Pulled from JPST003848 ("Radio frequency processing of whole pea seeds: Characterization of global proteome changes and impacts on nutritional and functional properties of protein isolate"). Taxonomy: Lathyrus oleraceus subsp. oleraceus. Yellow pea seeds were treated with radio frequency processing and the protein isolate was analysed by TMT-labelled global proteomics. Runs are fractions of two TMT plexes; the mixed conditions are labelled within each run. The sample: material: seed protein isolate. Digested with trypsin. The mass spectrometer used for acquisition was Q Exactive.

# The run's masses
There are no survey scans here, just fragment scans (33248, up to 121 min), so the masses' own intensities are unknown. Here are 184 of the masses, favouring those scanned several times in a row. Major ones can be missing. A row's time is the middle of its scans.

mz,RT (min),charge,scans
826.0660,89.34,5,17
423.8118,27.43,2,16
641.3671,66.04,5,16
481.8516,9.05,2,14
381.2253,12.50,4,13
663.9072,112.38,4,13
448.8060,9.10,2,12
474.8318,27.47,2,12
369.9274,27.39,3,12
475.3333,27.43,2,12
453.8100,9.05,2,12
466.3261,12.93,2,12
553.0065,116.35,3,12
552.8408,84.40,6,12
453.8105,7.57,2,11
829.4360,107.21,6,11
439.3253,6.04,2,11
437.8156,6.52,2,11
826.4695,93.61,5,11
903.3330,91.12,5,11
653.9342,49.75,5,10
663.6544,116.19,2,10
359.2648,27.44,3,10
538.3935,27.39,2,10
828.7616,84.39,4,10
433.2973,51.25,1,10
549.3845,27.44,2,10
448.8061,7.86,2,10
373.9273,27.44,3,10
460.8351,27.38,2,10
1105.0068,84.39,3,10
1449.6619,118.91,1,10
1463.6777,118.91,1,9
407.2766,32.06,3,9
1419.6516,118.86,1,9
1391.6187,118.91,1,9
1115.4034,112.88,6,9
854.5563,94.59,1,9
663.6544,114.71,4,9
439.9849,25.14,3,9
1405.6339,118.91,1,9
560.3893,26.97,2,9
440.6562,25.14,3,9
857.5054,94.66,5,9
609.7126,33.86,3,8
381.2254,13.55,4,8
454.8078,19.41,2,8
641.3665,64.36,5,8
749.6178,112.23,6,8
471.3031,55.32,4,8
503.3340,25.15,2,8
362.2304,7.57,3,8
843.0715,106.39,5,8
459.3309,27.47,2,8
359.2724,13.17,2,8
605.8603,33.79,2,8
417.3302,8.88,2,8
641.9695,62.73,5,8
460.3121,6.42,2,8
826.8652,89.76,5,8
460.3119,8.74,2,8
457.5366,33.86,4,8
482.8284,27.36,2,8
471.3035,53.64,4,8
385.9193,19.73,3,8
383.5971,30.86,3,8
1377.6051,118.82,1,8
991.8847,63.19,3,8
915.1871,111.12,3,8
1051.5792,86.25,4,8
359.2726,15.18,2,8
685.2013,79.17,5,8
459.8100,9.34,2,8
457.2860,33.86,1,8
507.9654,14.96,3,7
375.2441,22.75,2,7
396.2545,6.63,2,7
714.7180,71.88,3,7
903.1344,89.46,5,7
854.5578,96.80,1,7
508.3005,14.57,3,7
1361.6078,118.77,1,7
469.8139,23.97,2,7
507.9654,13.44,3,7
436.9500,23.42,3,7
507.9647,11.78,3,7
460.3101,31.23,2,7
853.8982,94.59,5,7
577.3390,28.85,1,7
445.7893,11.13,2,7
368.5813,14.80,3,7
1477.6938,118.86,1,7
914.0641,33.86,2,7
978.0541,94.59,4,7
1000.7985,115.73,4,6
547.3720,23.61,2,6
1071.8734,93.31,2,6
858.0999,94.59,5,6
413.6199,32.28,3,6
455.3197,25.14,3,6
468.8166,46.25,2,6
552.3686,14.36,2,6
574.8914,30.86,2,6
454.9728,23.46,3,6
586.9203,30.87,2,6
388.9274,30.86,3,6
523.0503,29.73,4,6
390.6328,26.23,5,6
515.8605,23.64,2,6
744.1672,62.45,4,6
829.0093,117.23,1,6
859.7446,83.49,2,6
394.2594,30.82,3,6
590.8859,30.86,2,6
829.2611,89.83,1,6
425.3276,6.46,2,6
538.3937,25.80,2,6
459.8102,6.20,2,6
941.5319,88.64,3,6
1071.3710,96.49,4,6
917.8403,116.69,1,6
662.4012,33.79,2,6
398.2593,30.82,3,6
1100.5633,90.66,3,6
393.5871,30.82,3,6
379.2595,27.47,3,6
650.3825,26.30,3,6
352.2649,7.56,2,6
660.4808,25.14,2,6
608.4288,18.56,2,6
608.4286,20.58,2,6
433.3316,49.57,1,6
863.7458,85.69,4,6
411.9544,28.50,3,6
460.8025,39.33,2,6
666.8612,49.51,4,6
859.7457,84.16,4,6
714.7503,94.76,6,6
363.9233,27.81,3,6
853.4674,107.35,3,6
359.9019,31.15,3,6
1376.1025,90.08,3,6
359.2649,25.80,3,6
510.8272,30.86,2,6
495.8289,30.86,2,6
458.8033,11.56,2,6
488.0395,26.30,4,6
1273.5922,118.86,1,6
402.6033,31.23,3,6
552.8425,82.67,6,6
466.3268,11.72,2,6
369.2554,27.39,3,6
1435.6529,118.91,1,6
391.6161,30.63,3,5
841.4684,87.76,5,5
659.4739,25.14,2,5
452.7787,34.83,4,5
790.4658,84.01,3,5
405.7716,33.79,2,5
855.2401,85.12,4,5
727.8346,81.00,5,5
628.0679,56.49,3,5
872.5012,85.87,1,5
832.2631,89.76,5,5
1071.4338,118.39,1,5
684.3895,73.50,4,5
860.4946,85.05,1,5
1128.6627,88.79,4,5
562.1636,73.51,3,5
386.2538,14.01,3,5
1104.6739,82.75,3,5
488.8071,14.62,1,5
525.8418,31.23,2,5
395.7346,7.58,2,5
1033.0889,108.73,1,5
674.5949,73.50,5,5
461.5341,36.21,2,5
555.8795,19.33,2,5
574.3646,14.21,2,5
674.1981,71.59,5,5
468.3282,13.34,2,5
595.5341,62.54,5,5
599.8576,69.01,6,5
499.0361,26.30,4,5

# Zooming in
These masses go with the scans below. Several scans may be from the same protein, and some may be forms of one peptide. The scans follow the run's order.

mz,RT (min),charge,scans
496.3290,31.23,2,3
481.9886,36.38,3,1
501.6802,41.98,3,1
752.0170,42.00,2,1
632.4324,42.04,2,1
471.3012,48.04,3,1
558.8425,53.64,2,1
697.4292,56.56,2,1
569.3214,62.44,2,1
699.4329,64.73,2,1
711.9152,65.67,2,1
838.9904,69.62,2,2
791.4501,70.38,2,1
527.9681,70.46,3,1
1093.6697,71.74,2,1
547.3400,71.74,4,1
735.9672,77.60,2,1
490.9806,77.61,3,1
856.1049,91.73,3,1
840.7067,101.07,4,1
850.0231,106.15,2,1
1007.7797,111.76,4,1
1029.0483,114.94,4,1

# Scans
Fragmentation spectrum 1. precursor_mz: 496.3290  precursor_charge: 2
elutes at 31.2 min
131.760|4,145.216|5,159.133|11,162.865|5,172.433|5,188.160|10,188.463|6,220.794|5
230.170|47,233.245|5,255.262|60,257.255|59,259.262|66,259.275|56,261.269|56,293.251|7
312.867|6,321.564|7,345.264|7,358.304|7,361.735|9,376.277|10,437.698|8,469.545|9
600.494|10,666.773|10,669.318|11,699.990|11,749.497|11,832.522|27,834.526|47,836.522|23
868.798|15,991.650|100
Peak labels: none made
Suggested sequence: unidentified

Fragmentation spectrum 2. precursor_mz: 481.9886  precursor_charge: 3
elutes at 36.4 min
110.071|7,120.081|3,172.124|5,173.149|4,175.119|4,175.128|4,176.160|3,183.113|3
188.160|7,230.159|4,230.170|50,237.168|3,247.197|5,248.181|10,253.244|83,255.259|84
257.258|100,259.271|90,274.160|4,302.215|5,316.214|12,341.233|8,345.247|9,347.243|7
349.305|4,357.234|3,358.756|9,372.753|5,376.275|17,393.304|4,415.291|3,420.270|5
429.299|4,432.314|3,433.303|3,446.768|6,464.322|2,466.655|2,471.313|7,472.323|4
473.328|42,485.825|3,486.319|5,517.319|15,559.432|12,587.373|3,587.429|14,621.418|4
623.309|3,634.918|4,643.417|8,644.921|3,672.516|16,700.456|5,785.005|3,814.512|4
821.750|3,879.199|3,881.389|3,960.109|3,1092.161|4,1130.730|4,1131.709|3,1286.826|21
Peak labels: none made
Suggested sequence: no confident match

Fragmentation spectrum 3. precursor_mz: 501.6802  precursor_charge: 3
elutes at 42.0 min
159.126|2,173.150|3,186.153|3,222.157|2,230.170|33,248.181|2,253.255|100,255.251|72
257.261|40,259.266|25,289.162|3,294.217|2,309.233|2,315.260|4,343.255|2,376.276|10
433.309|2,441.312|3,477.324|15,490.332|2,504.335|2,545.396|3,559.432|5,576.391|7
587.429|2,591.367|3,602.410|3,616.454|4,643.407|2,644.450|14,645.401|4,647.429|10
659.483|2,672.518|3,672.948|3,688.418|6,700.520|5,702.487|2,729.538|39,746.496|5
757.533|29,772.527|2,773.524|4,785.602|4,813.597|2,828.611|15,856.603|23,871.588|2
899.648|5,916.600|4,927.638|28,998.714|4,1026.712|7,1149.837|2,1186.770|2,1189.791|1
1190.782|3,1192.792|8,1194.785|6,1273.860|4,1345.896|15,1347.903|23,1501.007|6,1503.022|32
Peak labels: {"376.276": "y1 +K(tmt)", "477.324": "y2 +T", "576.391": "y3 +V", "647.429": "y4 +A", "746.496": "y5 +V", "916.600": "y7 +GL", "587.429": "b1 +(tmt)-K(tmt)", "294.217": "b1^2", "644.450": "b2 +G", "757.533": "b3 +L", "856.603": "b4 +V", "927.638": "b5 +A", "1026.712": "b6 +V", "559.432": "a1", "616.454": "a2", "729.538": "a3", "828.611": "a4", "899.648": "a5", "998.714": "a6", "1503.022": "precursor", "230.170": "tag ion"}
Suggested sequence: (tmt)-K(tmt)GLVAVTK(tmt)
Confidence in the match: 99%
Source protein: Endoplasmic reticulum transmembrane protein (KIW84_070297, A0A9D4VGC5)

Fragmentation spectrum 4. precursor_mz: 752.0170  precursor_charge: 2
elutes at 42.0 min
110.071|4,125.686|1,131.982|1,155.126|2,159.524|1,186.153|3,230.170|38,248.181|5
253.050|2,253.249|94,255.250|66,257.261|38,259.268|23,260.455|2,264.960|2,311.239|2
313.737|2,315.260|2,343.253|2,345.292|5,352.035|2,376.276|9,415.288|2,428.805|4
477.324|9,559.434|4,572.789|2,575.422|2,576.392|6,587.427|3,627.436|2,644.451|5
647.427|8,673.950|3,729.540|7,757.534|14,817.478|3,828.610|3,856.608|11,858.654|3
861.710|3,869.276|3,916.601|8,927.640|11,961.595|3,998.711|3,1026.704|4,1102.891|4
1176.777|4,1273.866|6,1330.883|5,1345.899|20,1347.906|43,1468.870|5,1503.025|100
The same neutral mass as scan 3, in a different charge state and at about the same time. Shared peaks include scan 3's b4, b5, b6, y1, y2, y3, y4 and y7.
Peak labels: {"376.276": "y1 +K(tmt)", "477.324": "y2 +T", "576.392": "y3 +V", "647.427": "y4 +A", "916.601": "y7 +GLV", "587.427": "b1 +(tmt)-K(tmt)", "644.451": "b2 +G", "757.534": "b3 +L", "856.608": "b4 +V", "428.805": "b4^2", "927.640": "b5 +A", "1026.704": "b6 +V", "559.434": "a1", "729.540": "a3", "828.610": "a4", "998.711": "a6", "1503.025": "precursor", "230.170": "tag ion"}
Suggested sequence: (tmt)-K(tmt)GLVAVTK(tmt)
Confidence in the match: 99%
Source protein: Endoplasmic reticulum transmembrane protein (KIW84_070297, A0A9D4VGC5)

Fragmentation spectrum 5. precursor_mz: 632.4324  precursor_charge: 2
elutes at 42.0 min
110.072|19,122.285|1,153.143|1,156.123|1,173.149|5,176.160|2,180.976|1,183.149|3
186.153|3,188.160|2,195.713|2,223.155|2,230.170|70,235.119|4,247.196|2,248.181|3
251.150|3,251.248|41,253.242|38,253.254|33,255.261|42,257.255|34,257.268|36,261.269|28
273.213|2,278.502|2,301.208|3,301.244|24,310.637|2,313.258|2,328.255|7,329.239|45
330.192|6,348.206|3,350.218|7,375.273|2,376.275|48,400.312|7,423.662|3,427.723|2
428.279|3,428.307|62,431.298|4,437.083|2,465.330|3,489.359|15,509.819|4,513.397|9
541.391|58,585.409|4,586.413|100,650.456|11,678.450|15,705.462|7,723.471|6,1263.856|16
Peak labels: {"376.275": "y1 +K(tmt)", "489.359": "y2 +I", "586.413": "y3 +P", "723.471": "y4 +H", "329.239": "b1 +(tmt)-V", "428.307": "b2 +V", "541.391": "b3 +L", "678.450": "b4 +H", "705.462": "y4-H2O", "301.244": "a1", "400.312": "a2", "513.397": "a3", "650.456": "a4", "1263.856": "precursor", "223.155": "internal LH-CO", "235.119": "internal HP", "251.150": "internal LH", "348.206": "internal LHP", "350.218": "internal VLH", "110.072": "imm(H)", "230.170": "tag ion"}
Suggested sequence: (tmt)-VVLHPIK(tmt)
Confidence in the match: 99%
Source protein: Ferritin-1, chloroplastic (P19975)

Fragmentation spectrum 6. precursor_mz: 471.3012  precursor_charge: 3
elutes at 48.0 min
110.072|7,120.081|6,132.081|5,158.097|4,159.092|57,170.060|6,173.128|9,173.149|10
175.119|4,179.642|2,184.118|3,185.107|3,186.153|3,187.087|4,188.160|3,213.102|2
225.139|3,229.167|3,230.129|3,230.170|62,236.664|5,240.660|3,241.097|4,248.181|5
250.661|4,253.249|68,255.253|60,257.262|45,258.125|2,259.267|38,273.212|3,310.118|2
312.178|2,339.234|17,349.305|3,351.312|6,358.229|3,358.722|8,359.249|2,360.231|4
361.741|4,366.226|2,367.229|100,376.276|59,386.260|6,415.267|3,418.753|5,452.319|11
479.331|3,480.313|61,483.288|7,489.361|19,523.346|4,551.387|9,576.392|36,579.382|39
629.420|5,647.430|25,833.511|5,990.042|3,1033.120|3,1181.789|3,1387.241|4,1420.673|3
Peak labels: {"376.276": "y1 +K(tmt)", "489.361": "y2 +I", "576.392": "y3 +S", "647.430": "y4 +A", "833.511": "y5 +W", "367.229": "b1 +(tmt)-H", "184.118": "b1^2", "480.313": "b2 +I", "240.660": "b2^2", "579.382": "b3 +V", "418.753": "b5^2 +WA", "359.249": "y1-NH3", "629.420": "y4-H2O", "339.234": "a1", "452.319": "a2", "551.387": "a3", "230.129": "internal WA-CO", "258.125": "internal WA", "110.072": "imm(H)", "159.092": "imm(W)", "230.170": "tag ion"}
Suggested sequence: (tmt)-HIVWASIK(tmt)
Confidence in the match: 99%
Source protein: Isoflavone reductase (IFR, P52576)

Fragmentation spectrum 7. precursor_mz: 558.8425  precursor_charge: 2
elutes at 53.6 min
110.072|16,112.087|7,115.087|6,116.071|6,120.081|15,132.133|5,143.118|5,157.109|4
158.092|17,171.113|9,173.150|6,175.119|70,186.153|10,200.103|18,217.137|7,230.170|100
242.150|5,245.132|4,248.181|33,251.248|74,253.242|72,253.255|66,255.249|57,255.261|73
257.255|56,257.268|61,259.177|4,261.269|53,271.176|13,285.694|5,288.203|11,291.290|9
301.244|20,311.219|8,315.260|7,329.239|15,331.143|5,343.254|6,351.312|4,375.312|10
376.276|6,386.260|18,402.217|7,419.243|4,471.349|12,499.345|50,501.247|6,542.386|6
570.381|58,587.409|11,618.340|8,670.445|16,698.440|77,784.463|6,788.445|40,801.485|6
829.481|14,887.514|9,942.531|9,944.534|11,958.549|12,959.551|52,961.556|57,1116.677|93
Peak labels: {"175.119": "y1 +R", "288.203": "y2 +L", "419.243": "y3 +M", "618.340": "y5 +AQ", "788.445": "y7 +GL", "329.239": "b1 +(tmt)-V", "386.260": "b2 +G", "499.345": "b3 +L", "570.381": "b4 +A", "698.440": "b5 +Q", "829.481": "b6 +M", "157.109": "y1-H2O", "158.092": "y1-NH3", "271.176": "y2-NH3", "402.217": "y3-NH3", "301.244": "a1", "471.349": "a3", "542.386": "a4", "670.445": "a5", "801.485": "a6", "1116.677": "precursor", "242.150": "internal GLA", "331.143": "internal AQM", "112.087": "imm(R-NH3)", "230.170": "tag ion"}
Suggested sequence: (tmt)-VGLAQMLR
Confidence in the match: 99%
Source protein: Pyridoxal 5'-phosphate synthase subunit PDX1.3 (KIW84_015197, A0A9D5BPZ4)

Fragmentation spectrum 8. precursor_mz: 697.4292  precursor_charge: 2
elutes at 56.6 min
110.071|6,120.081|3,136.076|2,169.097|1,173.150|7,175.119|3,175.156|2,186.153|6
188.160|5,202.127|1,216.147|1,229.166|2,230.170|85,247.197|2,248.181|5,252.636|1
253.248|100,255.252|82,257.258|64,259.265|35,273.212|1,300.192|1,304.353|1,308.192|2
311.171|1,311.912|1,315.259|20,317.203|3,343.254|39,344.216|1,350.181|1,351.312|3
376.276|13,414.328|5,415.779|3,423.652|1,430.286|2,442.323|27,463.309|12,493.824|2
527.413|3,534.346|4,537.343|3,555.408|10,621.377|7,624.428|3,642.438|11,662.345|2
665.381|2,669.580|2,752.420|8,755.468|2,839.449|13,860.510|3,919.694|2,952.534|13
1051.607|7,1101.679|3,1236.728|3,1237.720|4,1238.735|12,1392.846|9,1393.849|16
Peak labels: {"376.276": "y1 +K(tmt)", "463.309": "y2 +S", "534.346": "y3 +A", "621.377": "y4 +S", "752.420": "y5 +M", "839.449": "y6 +S", "952.534": "y7 +L", "1051.607": "y8 +V", "343.254": "b1 +(tmt)-L", "442.323": "b2 +V", "555.408": "b3 +L", "642.438": "b4 +S", "860.510": "b6 +MS", "624.428": "b4-H2O", "755.468": "b5-H2O", "315.259": "a1", "414.328": "a2", "527.413": "a3", "1393.849": "precursor", "300.192": "internal VLS", "230.170": "tag ion"}
Suggested sequence: (tmt)-LVLSMSASK(tmt)
Confidence in the match: 99%
Source protein: quinol--cytochrome-c reductase (KIW84_033120, A0A9D4XW23)

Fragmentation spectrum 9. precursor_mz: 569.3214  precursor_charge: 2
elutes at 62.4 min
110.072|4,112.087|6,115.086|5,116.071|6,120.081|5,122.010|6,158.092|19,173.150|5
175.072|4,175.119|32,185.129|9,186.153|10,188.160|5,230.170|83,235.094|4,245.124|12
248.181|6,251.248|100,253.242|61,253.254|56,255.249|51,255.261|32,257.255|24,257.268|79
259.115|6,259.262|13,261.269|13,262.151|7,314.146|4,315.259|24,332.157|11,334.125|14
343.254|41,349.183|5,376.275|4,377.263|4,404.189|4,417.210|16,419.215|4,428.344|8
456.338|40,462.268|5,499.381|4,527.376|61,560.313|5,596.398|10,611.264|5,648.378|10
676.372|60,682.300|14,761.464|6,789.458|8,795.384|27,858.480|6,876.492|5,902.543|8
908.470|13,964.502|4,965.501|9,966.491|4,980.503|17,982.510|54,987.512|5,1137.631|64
Peak labels: {"175.119": "y1 +R", "262.151": "y2 +S", "349.183": "y3 +S", "462.268": "y4 +I", "611.264": "y5 +C[+45.9877]", "682.300": "y6 +A", "795.384": "y7 +L", "343.254": "b1 +[+229.1629]-L", "456.338": "b2 +L", "527.376": "b3 +A", "676.372": "b4 +C[+45.9877]", "789.458": "b5 +I", "876.492": "b6 +S", "158.092": "y1-NH3", "245.124": "y2-NH3", "332.157": "y3-NH3", "858.480": "b6-H2O", "315.259": "a1", "428.344": "a2", "499.381": "a3", "648.378": "a4", "761.464": "a5", "560.313": "precursor-H2O^2", "1137.631": "precursor", "334.125": "internal LAC[+45.9877]", "112.087": "imm(R-NH3)", "230.170": "tag ion"}
Suggested sequence: [+229.1629]-LLAC[+45.9877]ISSR
Confidence in the match: 90%
Source protein: 40S ribosomal protein S8 (KIW84_046117, A0A9D4XLY2)

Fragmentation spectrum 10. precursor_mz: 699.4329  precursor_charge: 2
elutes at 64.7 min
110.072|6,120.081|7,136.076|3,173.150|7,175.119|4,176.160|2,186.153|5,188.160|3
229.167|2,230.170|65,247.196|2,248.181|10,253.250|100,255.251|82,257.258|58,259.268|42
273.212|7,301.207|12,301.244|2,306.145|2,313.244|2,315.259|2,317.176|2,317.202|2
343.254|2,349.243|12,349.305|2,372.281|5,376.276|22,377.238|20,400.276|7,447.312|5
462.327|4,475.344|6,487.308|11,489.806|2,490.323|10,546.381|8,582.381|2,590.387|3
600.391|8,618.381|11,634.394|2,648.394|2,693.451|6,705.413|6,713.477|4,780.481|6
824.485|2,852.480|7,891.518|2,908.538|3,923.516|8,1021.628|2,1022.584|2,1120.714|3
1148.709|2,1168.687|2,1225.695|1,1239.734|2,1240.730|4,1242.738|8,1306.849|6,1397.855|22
Peak labels: {"376.276": "y1 +K(tmt)", "475.344": "y2 +V", "546.381": "y3 +A", "693.451": "y4 +F", "780.481": "y5 +S", "908.538": "y6 +Q", "1021.628": "y7 +L", "377.238": "b1 +(tmt)-F", "490.323": "b2 +L", "618.381": "b3 +Q", "705.413": "b4 +S", "852.480": "b5 +F", "923.516": "b6 +A", "1022.584": "b7 +V", "891.518": "y6-NH3", "349.243": "a1", "462.327": "a2", "590.387": "a3", "824.485": "a5", "1397.855": "precursor", "306.145": "internal SFA", "120.081": "imm(F)", "230.170": "tag ion"}
Suggested sequence: (tmt)-FLQSFAVK(tmt)
Confidence in the match: 99%
Source protein: Beta-ureidopropionase (KIW84_072598, A0A9D4VLE3)

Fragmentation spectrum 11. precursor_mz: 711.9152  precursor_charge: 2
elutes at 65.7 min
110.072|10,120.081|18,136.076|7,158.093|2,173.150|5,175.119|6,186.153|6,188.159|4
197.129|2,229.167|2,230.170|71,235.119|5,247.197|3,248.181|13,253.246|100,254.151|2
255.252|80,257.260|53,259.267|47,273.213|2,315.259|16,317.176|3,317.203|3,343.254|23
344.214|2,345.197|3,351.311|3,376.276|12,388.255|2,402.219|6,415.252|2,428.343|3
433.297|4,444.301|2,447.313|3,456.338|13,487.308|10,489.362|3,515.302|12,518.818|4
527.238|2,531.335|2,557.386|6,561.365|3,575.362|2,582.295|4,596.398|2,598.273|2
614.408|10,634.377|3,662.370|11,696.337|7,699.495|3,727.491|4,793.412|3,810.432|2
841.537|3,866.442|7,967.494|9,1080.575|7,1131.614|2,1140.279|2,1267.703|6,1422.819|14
Peak labels: {"376.276": "y1 +K[+229.1629]", "433.297": "y2 +G", "582.295": "y3 +C[+45.9877]", "696.337": "y4 +N", "866.442": "y6 +GL", "967.494": "y7 +T", "1080.575": "y8 +L", "343.254": "b1 +[+229.1629]-L", "456.338": "b2 +L", "557.386": "b3 +T", "614.408": "b4 +G", "727.491": "b5 +L", "841.537": "b6 +N", "596.398": "b4-H2O", "315.259": "a1", "428.343": "a2", "699.495": "a5", "1422.819": "precursor", "230.170": "tag ion"}
Suggested sequence: [+229.1629]-LLTGLNC[+45.9877]GK[+229.1629]
Confidence in the match: 90%
Source protein: Beta-ureidopropionase (KIW84_072598, A0A9D4VLE3)

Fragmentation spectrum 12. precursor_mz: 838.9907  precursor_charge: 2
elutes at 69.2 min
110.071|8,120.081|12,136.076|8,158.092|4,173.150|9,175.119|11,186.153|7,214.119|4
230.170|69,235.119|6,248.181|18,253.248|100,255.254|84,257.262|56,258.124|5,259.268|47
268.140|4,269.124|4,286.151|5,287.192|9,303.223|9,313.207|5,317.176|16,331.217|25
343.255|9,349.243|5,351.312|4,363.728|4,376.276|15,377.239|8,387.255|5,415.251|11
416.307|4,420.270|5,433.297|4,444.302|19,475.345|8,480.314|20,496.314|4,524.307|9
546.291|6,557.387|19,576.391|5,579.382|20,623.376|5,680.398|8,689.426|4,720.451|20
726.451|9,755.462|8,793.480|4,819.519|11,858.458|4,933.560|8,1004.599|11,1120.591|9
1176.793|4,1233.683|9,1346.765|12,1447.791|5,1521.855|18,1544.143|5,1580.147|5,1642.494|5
Peak labels: {"175.119": "y1 +R", "858.458": "y7", "1120.591": "y9 +YV", "1233.683": "y10 +L", "1346.765": "y11 +I", "331.217": "b1 +(tmt)-T", "444.302": "b2 +I", "557.387": "b3 +L", "720.451": "b4 +Y", "819.519": "b5 +V", "933.560": "b6 +N", "1004.599": "b7 +A", "158.092": "y1-NH3", "286.151": "y2-NH3", "303.223": "a1", "416.307": "a2", "136.076": "imm(Y)", "230.170": "tag ion"}
Suggested sequence: (tmt)-TILYVNAWAIQR
Confidence in the match: 98%
Source protein: Cytochrome P450 (KIW84_076391, A0A9D4VZN5)

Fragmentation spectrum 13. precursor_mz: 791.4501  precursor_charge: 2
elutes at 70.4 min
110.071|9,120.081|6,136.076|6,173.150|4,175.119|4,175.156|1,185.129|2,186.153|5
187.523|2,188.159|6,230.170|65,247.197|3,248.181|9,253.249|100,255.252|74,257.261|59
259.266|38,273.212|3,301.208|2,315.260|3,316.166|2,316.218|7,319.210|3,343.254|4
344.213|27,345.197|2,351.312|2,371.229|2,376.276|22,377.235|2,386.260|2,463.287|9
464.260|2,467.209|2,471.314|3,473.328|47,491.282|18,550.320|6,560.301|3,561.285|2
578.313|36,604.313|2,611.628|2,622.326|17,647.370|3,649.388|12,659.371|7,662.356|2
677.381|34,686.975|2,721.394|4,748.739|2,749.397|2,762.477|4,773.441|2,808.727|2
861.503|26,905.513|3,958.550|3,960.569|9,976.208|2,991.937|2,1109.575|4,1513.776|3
Peak labels: {"376.276": "y1 +K[+229.1629]", "473.328": "y2 +P", "622.326": "y3 +C[+45.9877]", "721.394": "y4 +V", "905.513": "y6 +IA", "344.213": "b1 +[+229.1629]-N", "491.282": "b2 +F", "578.313": "b3 +S", "677.381": "b4 +V", "861.503": "b6 +IA", "960.569": "b7 +V", "1109.575": "b8 +C[+45.9877]", "604.313": "y3-H2O", "560.301": "b3-H2O", "561.285": "b3-NH3", "659.371": "b4-H2O", "773.441": "b5-NH3", "316.218": "a1", "463.287": "a2", "550.320": "a3", "649.388": "a4", "371.229": "internal SVIA", "120.081": "imm(F)", "230.170": "tag ion"}
Suggested sequence: [+229.1629]-NFSVIAVC[+45.9877]PK[+229.1629]
Confidence in the match: 90%
Source protein: Ketol-acid reductoisomerase, chloroplastic (PGAAIR, O82043)

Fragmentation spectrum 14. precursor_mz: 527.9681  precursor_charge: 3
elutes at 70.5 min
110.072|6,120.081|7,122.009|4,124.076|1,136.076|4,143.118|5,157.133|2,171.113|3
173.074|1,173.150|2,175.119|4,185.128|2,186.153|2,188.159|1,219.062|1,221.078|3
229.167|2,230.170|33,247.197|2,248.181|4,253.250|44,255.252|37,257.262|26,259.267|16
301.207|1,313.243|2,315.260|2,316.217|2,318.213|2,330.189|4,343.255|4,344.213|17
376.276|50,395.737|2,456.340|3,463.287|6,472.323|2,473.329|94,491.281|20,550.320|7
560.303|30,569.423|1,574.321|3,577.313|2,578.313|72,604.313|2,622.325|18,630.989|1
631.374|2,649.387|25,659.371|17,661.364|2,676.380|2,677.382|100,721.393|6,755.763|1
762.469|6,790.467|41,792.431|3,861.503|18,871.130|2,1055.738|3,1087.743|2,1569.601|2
Same neutral mass as scan 13, in a different charge state and at about the same time. Recurring here: scan 13's b2, b3, b4, b6, y1, y2, y3 and y4.
Peak labels: {"376.276": "y1 +K[+229.1629]", "473.329": "y2 +P", "622.325": "y3 +C[+45.9877]", "721.393": "y4 +V", "792.431": "y5 +A", "344.213": "b1 +[+229.1629]-N", "491.281": "b2 +F", "578.313": "b3 +S", "677.382": "b4 +V", "790.467": "b5 +I", "861.503": "b6 +A", "604.313": "y3-H2O", "560.303": "b3-H2O", "659.371": "b4-H2O", "316.217": "a1", "463.287": "a2", "550.320": "a3", "649.387": "a4", "762.469": "a5", "143.118": "internal AV-CO", "157.133": "internal IA-CO", "171.113": "internal AV", "185.128": "internal IA", "120.081": "imm(F)", "230.170": "tag ion"}
Suggested sequence: [+229.1629]-NFSVIAVC[+45.9877]PK[+229.1629]
Confidence in the match: 90%
Source protein: Ketol-acid reductoisomerase, chloroplastic (PGAAIR, O82043)

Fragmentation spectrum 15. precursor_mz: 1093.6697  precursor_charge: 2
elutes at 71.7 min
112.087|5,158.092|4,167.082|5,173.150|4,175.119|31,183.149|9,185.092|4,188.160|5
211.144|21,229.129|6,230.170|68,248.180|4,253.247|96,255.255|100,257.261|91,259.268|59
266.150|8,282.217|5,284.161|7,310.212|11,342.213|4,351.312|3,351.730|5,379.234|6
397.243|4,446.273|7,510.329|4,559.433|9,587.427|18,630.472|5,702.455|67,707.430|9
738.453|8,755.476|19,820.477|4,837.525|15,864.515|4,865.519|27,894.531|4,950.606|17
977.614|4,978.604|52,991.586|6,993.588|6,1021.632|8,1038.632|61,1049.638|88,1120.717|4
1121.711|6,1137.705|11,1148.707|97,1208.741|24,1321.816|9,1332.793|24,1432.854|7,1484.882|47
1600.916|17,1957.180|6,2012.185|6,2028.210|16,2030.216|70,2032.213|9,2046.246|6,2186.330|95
Peak labels: {"175.119": "y1 +R", "446.273": "y4 +SLA", "755.476": "y7 +PLV", "1038.632": "y10 +PSV", "1137.705": "y11 +V", "1208.741": "y12 +A", "1321.816": "y13 +L", "1484.882": "y14 +Y", "587.427": "b1 +(tmt)-K(tmt)", "702.455": "b2 +D", "865.519": "b3 +Y", "978.604": "b4 +L", "1049.638": "b5 +A", "1148.707": "b6 +V", "1332.793": "b8 +PS", "158.092": "y1-NH3", "229.129": "y2-NH3", "342.213": "y3-NH3", "738.453": "y7-NH3", "707.430": "b9-H2O^2", "559.433": "a1", "837.525": "a3", "950.606": "a4", "1120.717": "a6", "2186.330": "precursor", "167.082": "internal PS-H2O", "183.149": "internal PL-CO", "185.092": "internal PS", "211.144": "internal PL", "266.150": "internal VPS-H2O", "284.161": "internal VPS", "310.212": "internal VPL", "397.243": "internal SVPL", "510.329": "internal PLVSL", "112.087": "imm(R-NH3)", "230.170": "tag ion"}
Suggested sequence: (tmt)-K(tmt)DYLAVPSVPLVSLAR
Confidence in the match: 99%
Source protein: Ferritin-1, chloroplastic (P19975)

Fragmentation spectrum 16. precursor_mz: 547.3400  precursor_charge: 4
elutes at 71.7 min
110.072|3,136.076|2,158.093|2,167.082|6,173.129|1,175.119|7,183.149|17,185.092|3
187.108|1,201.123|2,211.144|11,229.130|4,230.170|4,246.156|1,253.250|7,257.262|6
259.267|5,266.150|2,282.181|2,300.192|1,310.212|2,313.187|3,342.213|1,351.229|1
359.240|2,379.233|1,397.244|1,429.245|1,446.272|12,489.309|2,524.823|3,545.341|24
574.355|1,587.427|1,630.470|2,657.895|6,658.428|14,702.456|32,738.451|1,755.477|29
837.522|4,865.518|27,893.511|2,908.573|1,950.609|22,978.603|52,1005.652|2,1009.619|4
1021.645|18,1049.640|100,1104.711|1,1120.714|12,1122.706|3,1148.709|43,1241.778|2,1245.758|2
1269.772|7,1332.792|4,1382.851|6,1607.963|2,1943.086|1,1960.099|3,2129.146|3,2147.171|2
The same neutral mass as scan 15, in a different charge state and at about the same time. Shared peaks include scan 15's b3, b4, b5, b6, b8, y1, y4 and y7.
Peak labels: {"175.119": "y1 +R", "246.156": "y2 +A", "359.240": "y3 +L", "446.272": "y4 +S", "545.341": "y5 +V", "658.428": "y6 +L", "755.477": "y7 +P", "587.427": "b1 +(tmt)-K(tmt)", "702.456": "b2 +D", "865.518": "b3 +Y", "978.603": "b4 +L", "1049.640": "b5 +A", "1148.709": "b6 +V", "1245.758": "b7 +P", "1332.792": "b8 +S", "158.093": "y1-NH3", "229.130": "y2-NH3", "342.213": "y3-NH3", "429.245": "y4-NH3", "738.451": "y7-NH3", "657.895": "b8-H2O^2", "837.522": "a3", "950.609": "a4", "1021.645": "a5", "1120.714": "a6", "167.082": "internal PS-H2O", "173.129": "internal SL-CO", "183.149": "internal PL-CO", "185.092": "internal PS", "187.108": "internal SV", "201.123": "internal SL", "211.144": "internal PL", "282.181": "internal LVS-H2O", "300.192": "internal LVS", "310.212": "internal VPL", "397.244": "internal SVPL", "136.076": "imm(Y)", "230.170": "tag ion"}
Suggested sequence: (tmt)-K(tmt)DYLAVPSVPLVSLAR
Confidence in the match: 99%
Source protein: Ferritin-1, chloroplastic (P19975)

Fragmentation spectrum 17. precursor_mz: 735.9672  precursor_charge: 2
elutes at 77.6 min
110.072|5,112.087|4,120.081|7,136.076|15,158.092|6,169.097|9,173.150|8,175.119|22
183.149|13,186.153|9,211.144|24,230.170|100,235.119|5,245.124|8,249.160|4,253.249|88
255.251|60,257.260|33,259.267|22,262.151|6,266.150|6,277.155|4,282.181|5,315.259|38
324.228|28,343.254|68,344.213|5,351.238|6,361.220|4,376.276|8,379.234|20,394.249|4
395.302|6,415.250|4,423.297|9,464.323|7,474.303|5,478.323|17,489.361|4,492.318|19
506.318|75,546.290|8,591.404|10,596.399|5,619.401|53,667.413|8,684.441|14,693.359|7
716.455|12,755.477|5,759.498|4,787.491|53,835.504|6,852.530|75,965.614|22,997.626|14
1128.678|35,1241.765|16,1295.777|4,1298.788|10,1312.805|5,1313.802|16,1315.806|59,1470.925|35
Peak labels: {"175.119": "y1 +R", "262.151": "y2 +S", "361.220": "y3 +V", "474.303": "y4 +L", "684.441": "y6 +PL", "755.477": "y7 +A", "852.530": "y8 +P", "965.614": "y9 +L", "1128.678": "y10 +Y", "343.254": "b1 +(tmt)-L", "506.318": "b2 +Y", "619.401": "b3 +L", "716.455": "b4 +P", "787.491": "b5 +A", "997.626": "b7 +PL", "158.092": "y1-NH3", "245.124": "y2-NH3", "667.413": "y6-NH3", "835.504": "y8-NH3", "315.259": "a1", "478.323": "a2", "591.404": "a3", "759.498": "a5", "1470.925": "precursor", "169.097": "internal PA", "183.149": "internal LP-CO", "211.144": "internal LP", "249.160": "internal YL-CO", "266.150": "internal PAP", "277.155": "internal YL", "282.181": "internal LPA", "324.228": "internal PLL", "379.234": "internal LPAP", "423.297": "internal PLLV", "492.318": "internal PAPLL", "112.087": "imm(R-NH3)", "136.076": "imm(Y)", "230.170": "tag ion"}
Suggested sequence: (tmt)-LYLPAPLLVSR
Confidence in the match: 99%
Source protein: Cytochrome P450 (KIW84_076391, A0A9D4VZN5)

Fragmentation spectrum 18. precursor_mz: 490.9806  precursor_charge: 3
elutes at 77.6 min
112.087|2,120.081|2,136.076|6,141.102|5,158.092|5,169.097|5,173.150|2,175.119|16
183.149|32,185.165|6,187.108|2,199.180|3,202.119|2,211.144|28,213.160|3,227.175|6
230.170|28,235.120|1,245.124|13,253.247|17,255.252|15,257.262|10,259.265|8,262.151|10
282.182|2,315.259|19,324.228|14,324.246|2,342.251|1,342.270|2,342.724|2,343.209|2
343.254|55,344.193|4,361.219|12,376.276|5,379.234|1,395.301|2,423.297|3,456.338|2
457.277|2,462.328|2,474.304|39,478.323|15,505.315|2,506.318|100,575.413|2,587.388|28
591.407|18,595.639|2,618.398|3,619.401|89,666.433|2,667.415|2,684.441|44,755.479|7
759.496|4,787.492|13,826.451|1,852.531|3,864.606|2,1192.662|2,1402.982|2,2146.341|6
Same neutral mass as scan 17, in a different charge state and at about the same time. Shared peaks include scan 17's b5, y1, y2, y3, y4, y6, y7 and y8.
Peak labels: {"175.119": "y1 +R", "262.151": "y2 +S", "361.219": "y3 +V", "474.304": "y4 +L", "587.388": "y5 +L", "684.441": "y6 +P", "342.724": "y6^2", "755.479": "y7 +A", "852.531": "y8 +P", "343.254": "b1 +(tmt)-L", "506.318": "b2 +Y", "619.401": "b3 +L", "787.492": "b5 +PA", "158.092": "y1-NH3", "245.124": "y2-NH3", "343.209": "y3-H2O", "344.193": "y3-NH3", "457.277": "y4-NH3", "666.433": "y6-H2O", "667.415": "y6-NH3", "315.259": "a1", "478.323": "a2", "591.407": "a3", "759.496": "a5", "141.102": "internal PA-CO", "169.097": "internal PA", "183.149": "internal LP-CO", "185.165": "internal LV-CO", "187.108": "internal VS", "199.180": "internal LL-CO", "211.144": "internal LP", "213.160": "internal LV", "227.175": "internal LL", "282.182": "internal LPA", "324.228": "internal PLL", "379.234": "internal LPAP", "423.297": "internal PLLV", "112.087": "imm(R-NH3)", "136.076": "imm(Y)", "230.170": "tag ion"}
Suggested sequence: (tmt)-LYLPAPLLVSR
Confidence in the match: 99%
Source protein: Cytochrome P450 (KIW84_076391, A0A9D4VZN5)

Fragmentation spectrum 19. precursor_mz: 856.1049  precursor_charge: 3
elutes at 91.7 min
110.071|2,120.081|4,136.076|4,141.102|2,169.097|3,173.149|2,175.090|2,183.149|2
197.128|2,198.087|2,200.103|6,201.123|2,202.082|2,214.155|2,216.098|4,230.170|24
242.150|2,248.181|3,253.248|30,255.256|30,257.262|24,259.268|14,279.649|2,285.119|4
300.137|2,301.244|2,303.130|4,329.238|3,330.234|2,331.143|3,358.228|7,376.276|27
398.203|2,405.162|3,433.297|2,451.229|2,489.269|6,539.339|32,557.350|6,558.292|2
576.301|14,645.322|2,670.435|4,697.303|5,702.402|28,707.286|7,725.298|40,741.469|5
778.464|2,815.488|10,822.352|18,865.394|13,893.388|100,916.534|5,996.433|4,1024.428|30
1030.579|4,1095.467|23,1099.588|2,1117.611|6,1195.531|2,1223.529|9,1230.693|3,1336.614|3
Peak labels: {"376.276": "y1 +K[+229.1629]", "539.339": "y2 +Y", "702.402": "y3 +Y", "815.488": "y4 +L", "916.534": "y5 +T", "1030.579": "y6 +N", "1117.611": "y7 +S", "1230.693": "y8 +L", "358.228": "b1 +[+229.1629]-Q", "489.269": "b2 +M", "576.301": "b3 +S", "725.298": "b4 +C[+45.9877]", "822.352": "b5 +P", "893.388": "b6 +A", "1024.428": "b7 +M", "1095.467": "b8 +A", "1223.529": "b9 +Q", "1336.614": "b10 +L", "558.292": "b3-H2O", "707.286": "b4-H2O", "330.234": "a1", "697.303": "a4", "865.394": "a6", "996.433": "a7", "1195.531": "a9", "141.102": "internal PA-CO", "169.097": "internal PA", "198.087": "internal NT-H2O", "200.103": "internal AQ", "201.123": "internal LS", "202.082": "internal SN", "214.155": "internal QL-CO", "216.098": "internal NT", "242.150": "internal QL", "285.119": "internal SNT-H2O", "300.137": "internal PAM", "303.130": "internal SNT", "331.143": "internal MAQ", "136.076": "imm(Y)", "230.170": "tag ion"}
Suggested sequence: [+229.1629]-QMSC[+45.9877]PAMAQLLSNTLYYK[+229.1629]
Confidence in the match: 90%
Source protein: Proteasome subunit beta (KIW84_057504, A0A9D4X3D1)

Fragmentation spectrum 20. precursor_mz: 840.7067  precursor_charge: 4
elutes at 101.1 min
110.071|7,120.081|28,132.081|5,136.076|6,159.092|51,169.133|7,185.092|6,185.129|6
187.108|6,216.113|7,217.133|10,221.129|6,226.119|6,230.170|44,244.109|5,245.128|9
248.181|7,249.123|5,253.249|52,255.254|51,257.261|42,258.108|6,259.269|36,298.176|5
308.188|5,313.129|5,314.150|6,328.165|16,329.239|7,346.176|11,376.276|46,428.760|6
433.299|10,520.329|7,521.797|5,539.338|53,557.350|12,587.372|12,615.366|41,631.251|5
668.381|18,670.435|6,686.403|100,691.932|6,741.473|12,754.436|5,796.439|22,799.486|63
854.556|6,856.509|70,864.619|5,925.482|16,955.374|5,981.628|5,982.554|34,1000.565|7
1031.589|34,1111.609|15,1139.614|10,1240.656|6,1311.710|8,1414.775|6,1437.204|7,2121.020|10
Peak labels: {"376.276": "y1 +K(tmt)", "539.338": "y2 +Y", "668.381": "y3 +E", "796.439": "y4 +Q", "925.482": "y5 +E", "1139.614": "y7 +TL", "1240.656": "y8 +T", "1311.710": "y9 +A", "615.366": "b4", "686.403": "b5 +A", "799.486": "b6 +L", "856.509": "b7 +G", "1111.609": "b9-H2O", "587.372": "a4", "185.092": "internal SP", "185.129": "internal AL", "187.108": "internal SV", "216.113": "internal GW-CO", "217.133": "internal PF-CO", "221.129": "internal FT-CO", "244.109": "internal GW", "245.128": "internal PF", "249.123": "internal FT", "258.108": "internal EQ", "328.165": "internal PFT-H2O", "346.176": "internal PFT", "120.081": "imm(F)", "136.076": "imm(Y)", "159.092": "imm(W)", "230.170": "tag ion"}
Suggested sequence: (tmt)-ATNVALGWSVALGSPFTFATTLEQEYK(tmt)
Confidence in the match: 90%
Source protein: Ketol-acid reductoisomerase, chloroplastic (PGAAIR, O82043)

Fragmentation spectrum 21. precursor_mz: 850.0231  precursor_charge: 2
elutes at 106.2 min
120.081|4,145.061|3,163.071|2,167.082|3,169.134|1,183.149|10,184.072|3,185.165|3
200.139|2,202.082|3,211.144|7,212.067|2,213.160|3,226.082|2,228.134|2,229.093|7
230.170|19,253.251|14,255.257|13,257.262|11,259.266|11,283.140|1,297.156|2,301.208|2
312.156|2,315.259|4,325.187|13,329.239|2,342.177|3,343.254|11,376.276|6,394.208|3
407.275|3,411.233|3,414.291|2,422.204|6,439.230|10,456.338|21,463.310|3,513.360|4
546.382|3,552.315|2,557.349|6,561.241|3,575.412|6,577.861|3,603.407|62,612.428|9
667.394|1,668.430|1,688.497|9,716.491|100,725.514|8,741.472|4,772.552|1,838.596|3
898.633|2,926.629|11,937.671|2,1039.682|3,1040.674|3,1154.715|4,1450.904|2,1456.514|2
Peak labels: {"163.071": "y2 +SG", "343.254": "b1 +(tmt)-L", "456.338": "b2 +I", "603.407": "b3 +F", "716.491": "b4 +I", "926.629": "b6 +PI", "1040.674": "b7 +N", "1154.715": "b8 +N", "145.061": "y2-H2O", "202.082": "y3-H2O", "315.259": "a1", "575.412": "a3", "688.497": "a4", "898.633": "a6", "183.149": "internal IP-CO", "185.165": "internal IV-CO", "200.139": "internal IN-CO", "211.144": "internal IP", "213.160": "internal IV", "228.134": "internal IN", "229.093": "internal NN", "325.187": "internal PIN", "342.177": "internal INN", "439.230": "internal PINN", "552.315": "internal PINNI", "120.081": "imm(F)", "230.170": "tag ion"}
Suggested sequence: (tmt)-LIFIPINNIIVGSG
Confidence in the match: 99%
Source protein: Protein transport protein Sec61 subunit gamma (KIW84_040530, A0A9D5AIP6)

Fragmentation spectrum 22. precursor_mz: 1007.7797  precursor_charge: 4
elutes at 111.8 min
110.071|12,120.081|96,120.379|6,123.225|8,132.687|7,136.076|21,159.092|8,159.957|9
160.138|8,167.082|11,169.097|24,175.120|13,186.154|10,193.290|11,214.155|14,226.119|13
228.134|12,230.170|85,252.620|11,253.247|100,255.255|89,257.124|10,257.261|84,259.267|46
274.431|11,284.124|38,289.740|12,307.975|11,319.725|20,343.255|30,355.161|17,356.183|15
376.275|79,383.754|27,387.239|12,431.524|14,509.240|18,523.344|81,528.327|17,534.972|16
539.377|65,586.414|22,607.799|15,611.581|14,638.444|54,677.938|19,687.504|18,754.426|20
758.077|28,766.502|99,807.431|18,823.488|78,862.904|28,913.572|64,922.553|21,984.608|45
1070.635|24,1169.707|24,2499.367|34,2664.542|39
Peak labels: {"376.275": "y1 +K[+229.1629]", "523.344": "y2 +F", "823.488": "y6", "922.553": "y7 +V", "343.255": "b1 +[+229.1629]-L", "539.377": "b3 +PV", "638.444": "b4 +V", "766.502": "b5 +Q", "913.572": "b6 +F", "984.608": "b7 +A", "228.134": "internal GVA", "257.124": "internal AAGG", "284.124": "internal PAD", "355.161": "internal PADA", "120.081": "imm(F)", "230.170": "tag ion"}
Suggested sequence: [+229.1629]-LPVVQFAAGGVATPADAALMMQLGC[+45.9877]DGVFVGSGVFK[+229.1629]
Confidence in the match: 90%
Source protein: Pyridoxal 5'-phosphate synthase subunit PDX1.3 (KIW84_015197, A0A9D5BPZ4)

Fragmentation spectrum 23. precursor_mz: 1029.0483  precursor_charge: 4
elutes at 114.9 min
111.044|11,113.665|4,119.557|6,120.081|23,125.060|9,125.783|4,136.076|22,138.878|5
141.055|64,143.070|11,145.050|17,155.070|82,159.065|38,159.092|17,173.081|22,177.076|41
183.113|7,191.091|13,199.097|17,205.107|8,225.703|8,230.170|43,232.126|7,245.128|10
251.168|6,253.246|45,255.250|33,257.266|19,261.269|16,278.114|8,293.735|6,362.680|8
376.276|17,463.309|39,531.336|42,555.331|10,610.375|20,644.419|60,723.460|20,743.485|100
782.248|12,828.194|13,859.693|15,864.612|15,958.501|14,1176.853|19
Peak labels: {"376.276": "y1 +K(tmt)", "463.309": "y2 +S", "610.375": "y3 +F", "723.460": "y4 +L", "531.336": "b3 +(tmt)-STI", "644.419": "b4 +I", "743.485": "b5 +V", "120.081": "imm(F)", "136.076": "imm(Y)", "159.092": "imm(W)", "230.170": "tag ion"}
Suggested sequence: (tmt)-STIIVPFSGISWFLDLFNYYVNPDDQELFSK(tmt)
Confidence in the match: 60%
Source protein: Adenylosuccinate synthetase 1 (KIW84_073435, A0A9D4ZXC8), if the peptide is right

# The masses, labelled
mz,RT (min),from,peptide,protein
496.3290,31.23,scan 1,not assigned,-
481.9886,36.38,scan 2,not assigned,-
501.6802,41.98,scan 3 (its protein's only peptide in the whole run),(tmt)-K(tmt)GLVAVTK(tmt),Endoplasmic reticulum transmembrane protein (A0A9D4VGC5) (rests on one peptide)
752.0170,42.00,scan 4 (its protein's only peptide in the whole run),(tmt)-K(tmt)GLVAVTK(tmt),Endoplasmic reticulum transmembrane protein (A0A9D4VGC5) (rests on one peptide)
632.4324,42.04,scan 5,(tmt)-VVLHPIK(tmt),"Ferritin-1, chloroplastic (P19975)"
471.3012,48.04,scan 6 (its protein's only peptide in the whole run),(tmt)-HIVWASIK(tmt),IFR (rests on one peptide)
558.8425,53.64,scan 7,(tmt)-VGLAQMLR,Pyridoxal 5'-phosphate synthase subunit PDX1.3 (A0A9D5BPZ4)
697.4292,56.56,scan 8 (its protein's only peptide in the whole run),(tmt)-LVLSMSASK(tmt),quinol--cytochrome-c reductase (A0A9D4XW23) (rests on one peptide)
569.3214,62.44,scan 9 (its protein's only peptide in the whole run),[+229.1629]-LLAC[+45.9877]ISSR,40S ribosomal protein S8 (A0A9D4XLY2) (rests on one peptide)
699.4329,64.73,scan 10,(tmt)-FLQSFAVK(tmt),Beta-ureidopropionase (A0A9D4VLE3)
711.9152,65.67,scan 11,[+229.1629]-LLTGLNC[+45.9877]GK[+229.1629],Beta-ureidopropionase (A0A9D4VLE3)
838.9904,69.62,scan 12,(tmt)-TILYVNAWAIQR,Cytochrome P450 (A0A9D4VZN5)
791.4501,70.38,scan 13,[+229.1629]-NFSVIAVC[+45.9877]PK[+229.1629],PGAAIR
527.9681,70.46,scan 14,[+229.1629]-NFSVIAVC[+45.9877]PK[+229.1629],PGAAIR
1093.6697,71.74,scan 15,(tmt)-K(tmt)DYLAVPSVPLVSLAR,"Ferritin-1, chloroplastic (P19975)"
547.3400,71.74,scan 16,(tmt)-K(tmt)DYLAVPSVPLVSLAR,"Ferritin-1, chloroplastic (P19975)"
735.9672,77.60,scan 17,(tmt)-LYLPAPLLVSR,Cytochrome P450 (A0A9D4VZN5)
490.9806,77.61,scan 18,(tmt)-LYLPAPLLVSR,Cytochrome P450 (A0A9D4VZN5)
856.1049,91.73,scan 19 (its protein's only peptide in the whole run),[+229.1629]-QMSC[+45.9877]PAMAQLLSNTLYYK[+229.1629],Proteasome subunit beta (A0A9D4X3D1) (rests on one peptide)
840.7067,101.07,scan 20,(tmt)-ATNVALGWSVALGSPFTFATTLEQEYK(tmt),PGAAIR
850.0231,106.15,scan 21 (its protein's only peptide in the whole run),(tmt)-LIFIPINNIIVGSG,Protein transport protein Sec61 subunit gamma (A0A9D5AIP6) (rests on one peptide)
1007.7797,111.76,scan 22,[+229.1629]-LPVVQFAAGGVATPADAALMMQLGC[+45.9877]DGVFVGSGVFK[+229.1629],Pyridoxal 5'-phosphate synthase subunit PDX1.3 (A0A9D5BPZ4)
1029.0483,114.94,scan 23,(tmt)-STIIVPFSGISWFLDLFNYYVNPDDQELFSK(tmt) (uncertain),"Adenylosuccinate synthetase 1 (A0A9D4ZXC8), if the peptide is right"

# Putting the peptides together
- Scans 5, 15 and 16: 2 peptides of Ferritin-1, chloroplastic (P19975). These scans cover residues 65-80 and 151-157 of its 253 residues.
- Scans 7 and 22: 2 peptides of Pyridoxal 5'-phosphate synthase subunit PDX1.3 (KIW84_015197, A0A9D5BPZ4). These scans cover residues 29-36 and 223-258 of its 311 residues.
- Scans 10 and 11: 2 peptides of Beta-ureidopropionase (KIW84_072598, A0A9D4VLE3). These scans cover residues 42-50 and 166-173 of its 408 residues.
- Scans 12, 17 and 18: 2 peptides of Cytochrome P450 (KIW84_076391, A0A9D4VZN5). These scans cover residues 359-369 and 386-397 of its 493 residues.
- Scans 13, 14 and 20: 2 peptides of Ketol-acid reductoisomerase, chloroplastic (PGAAIR, O82043). These scans cover residues 227-236 and 271-297 of its 581 residues.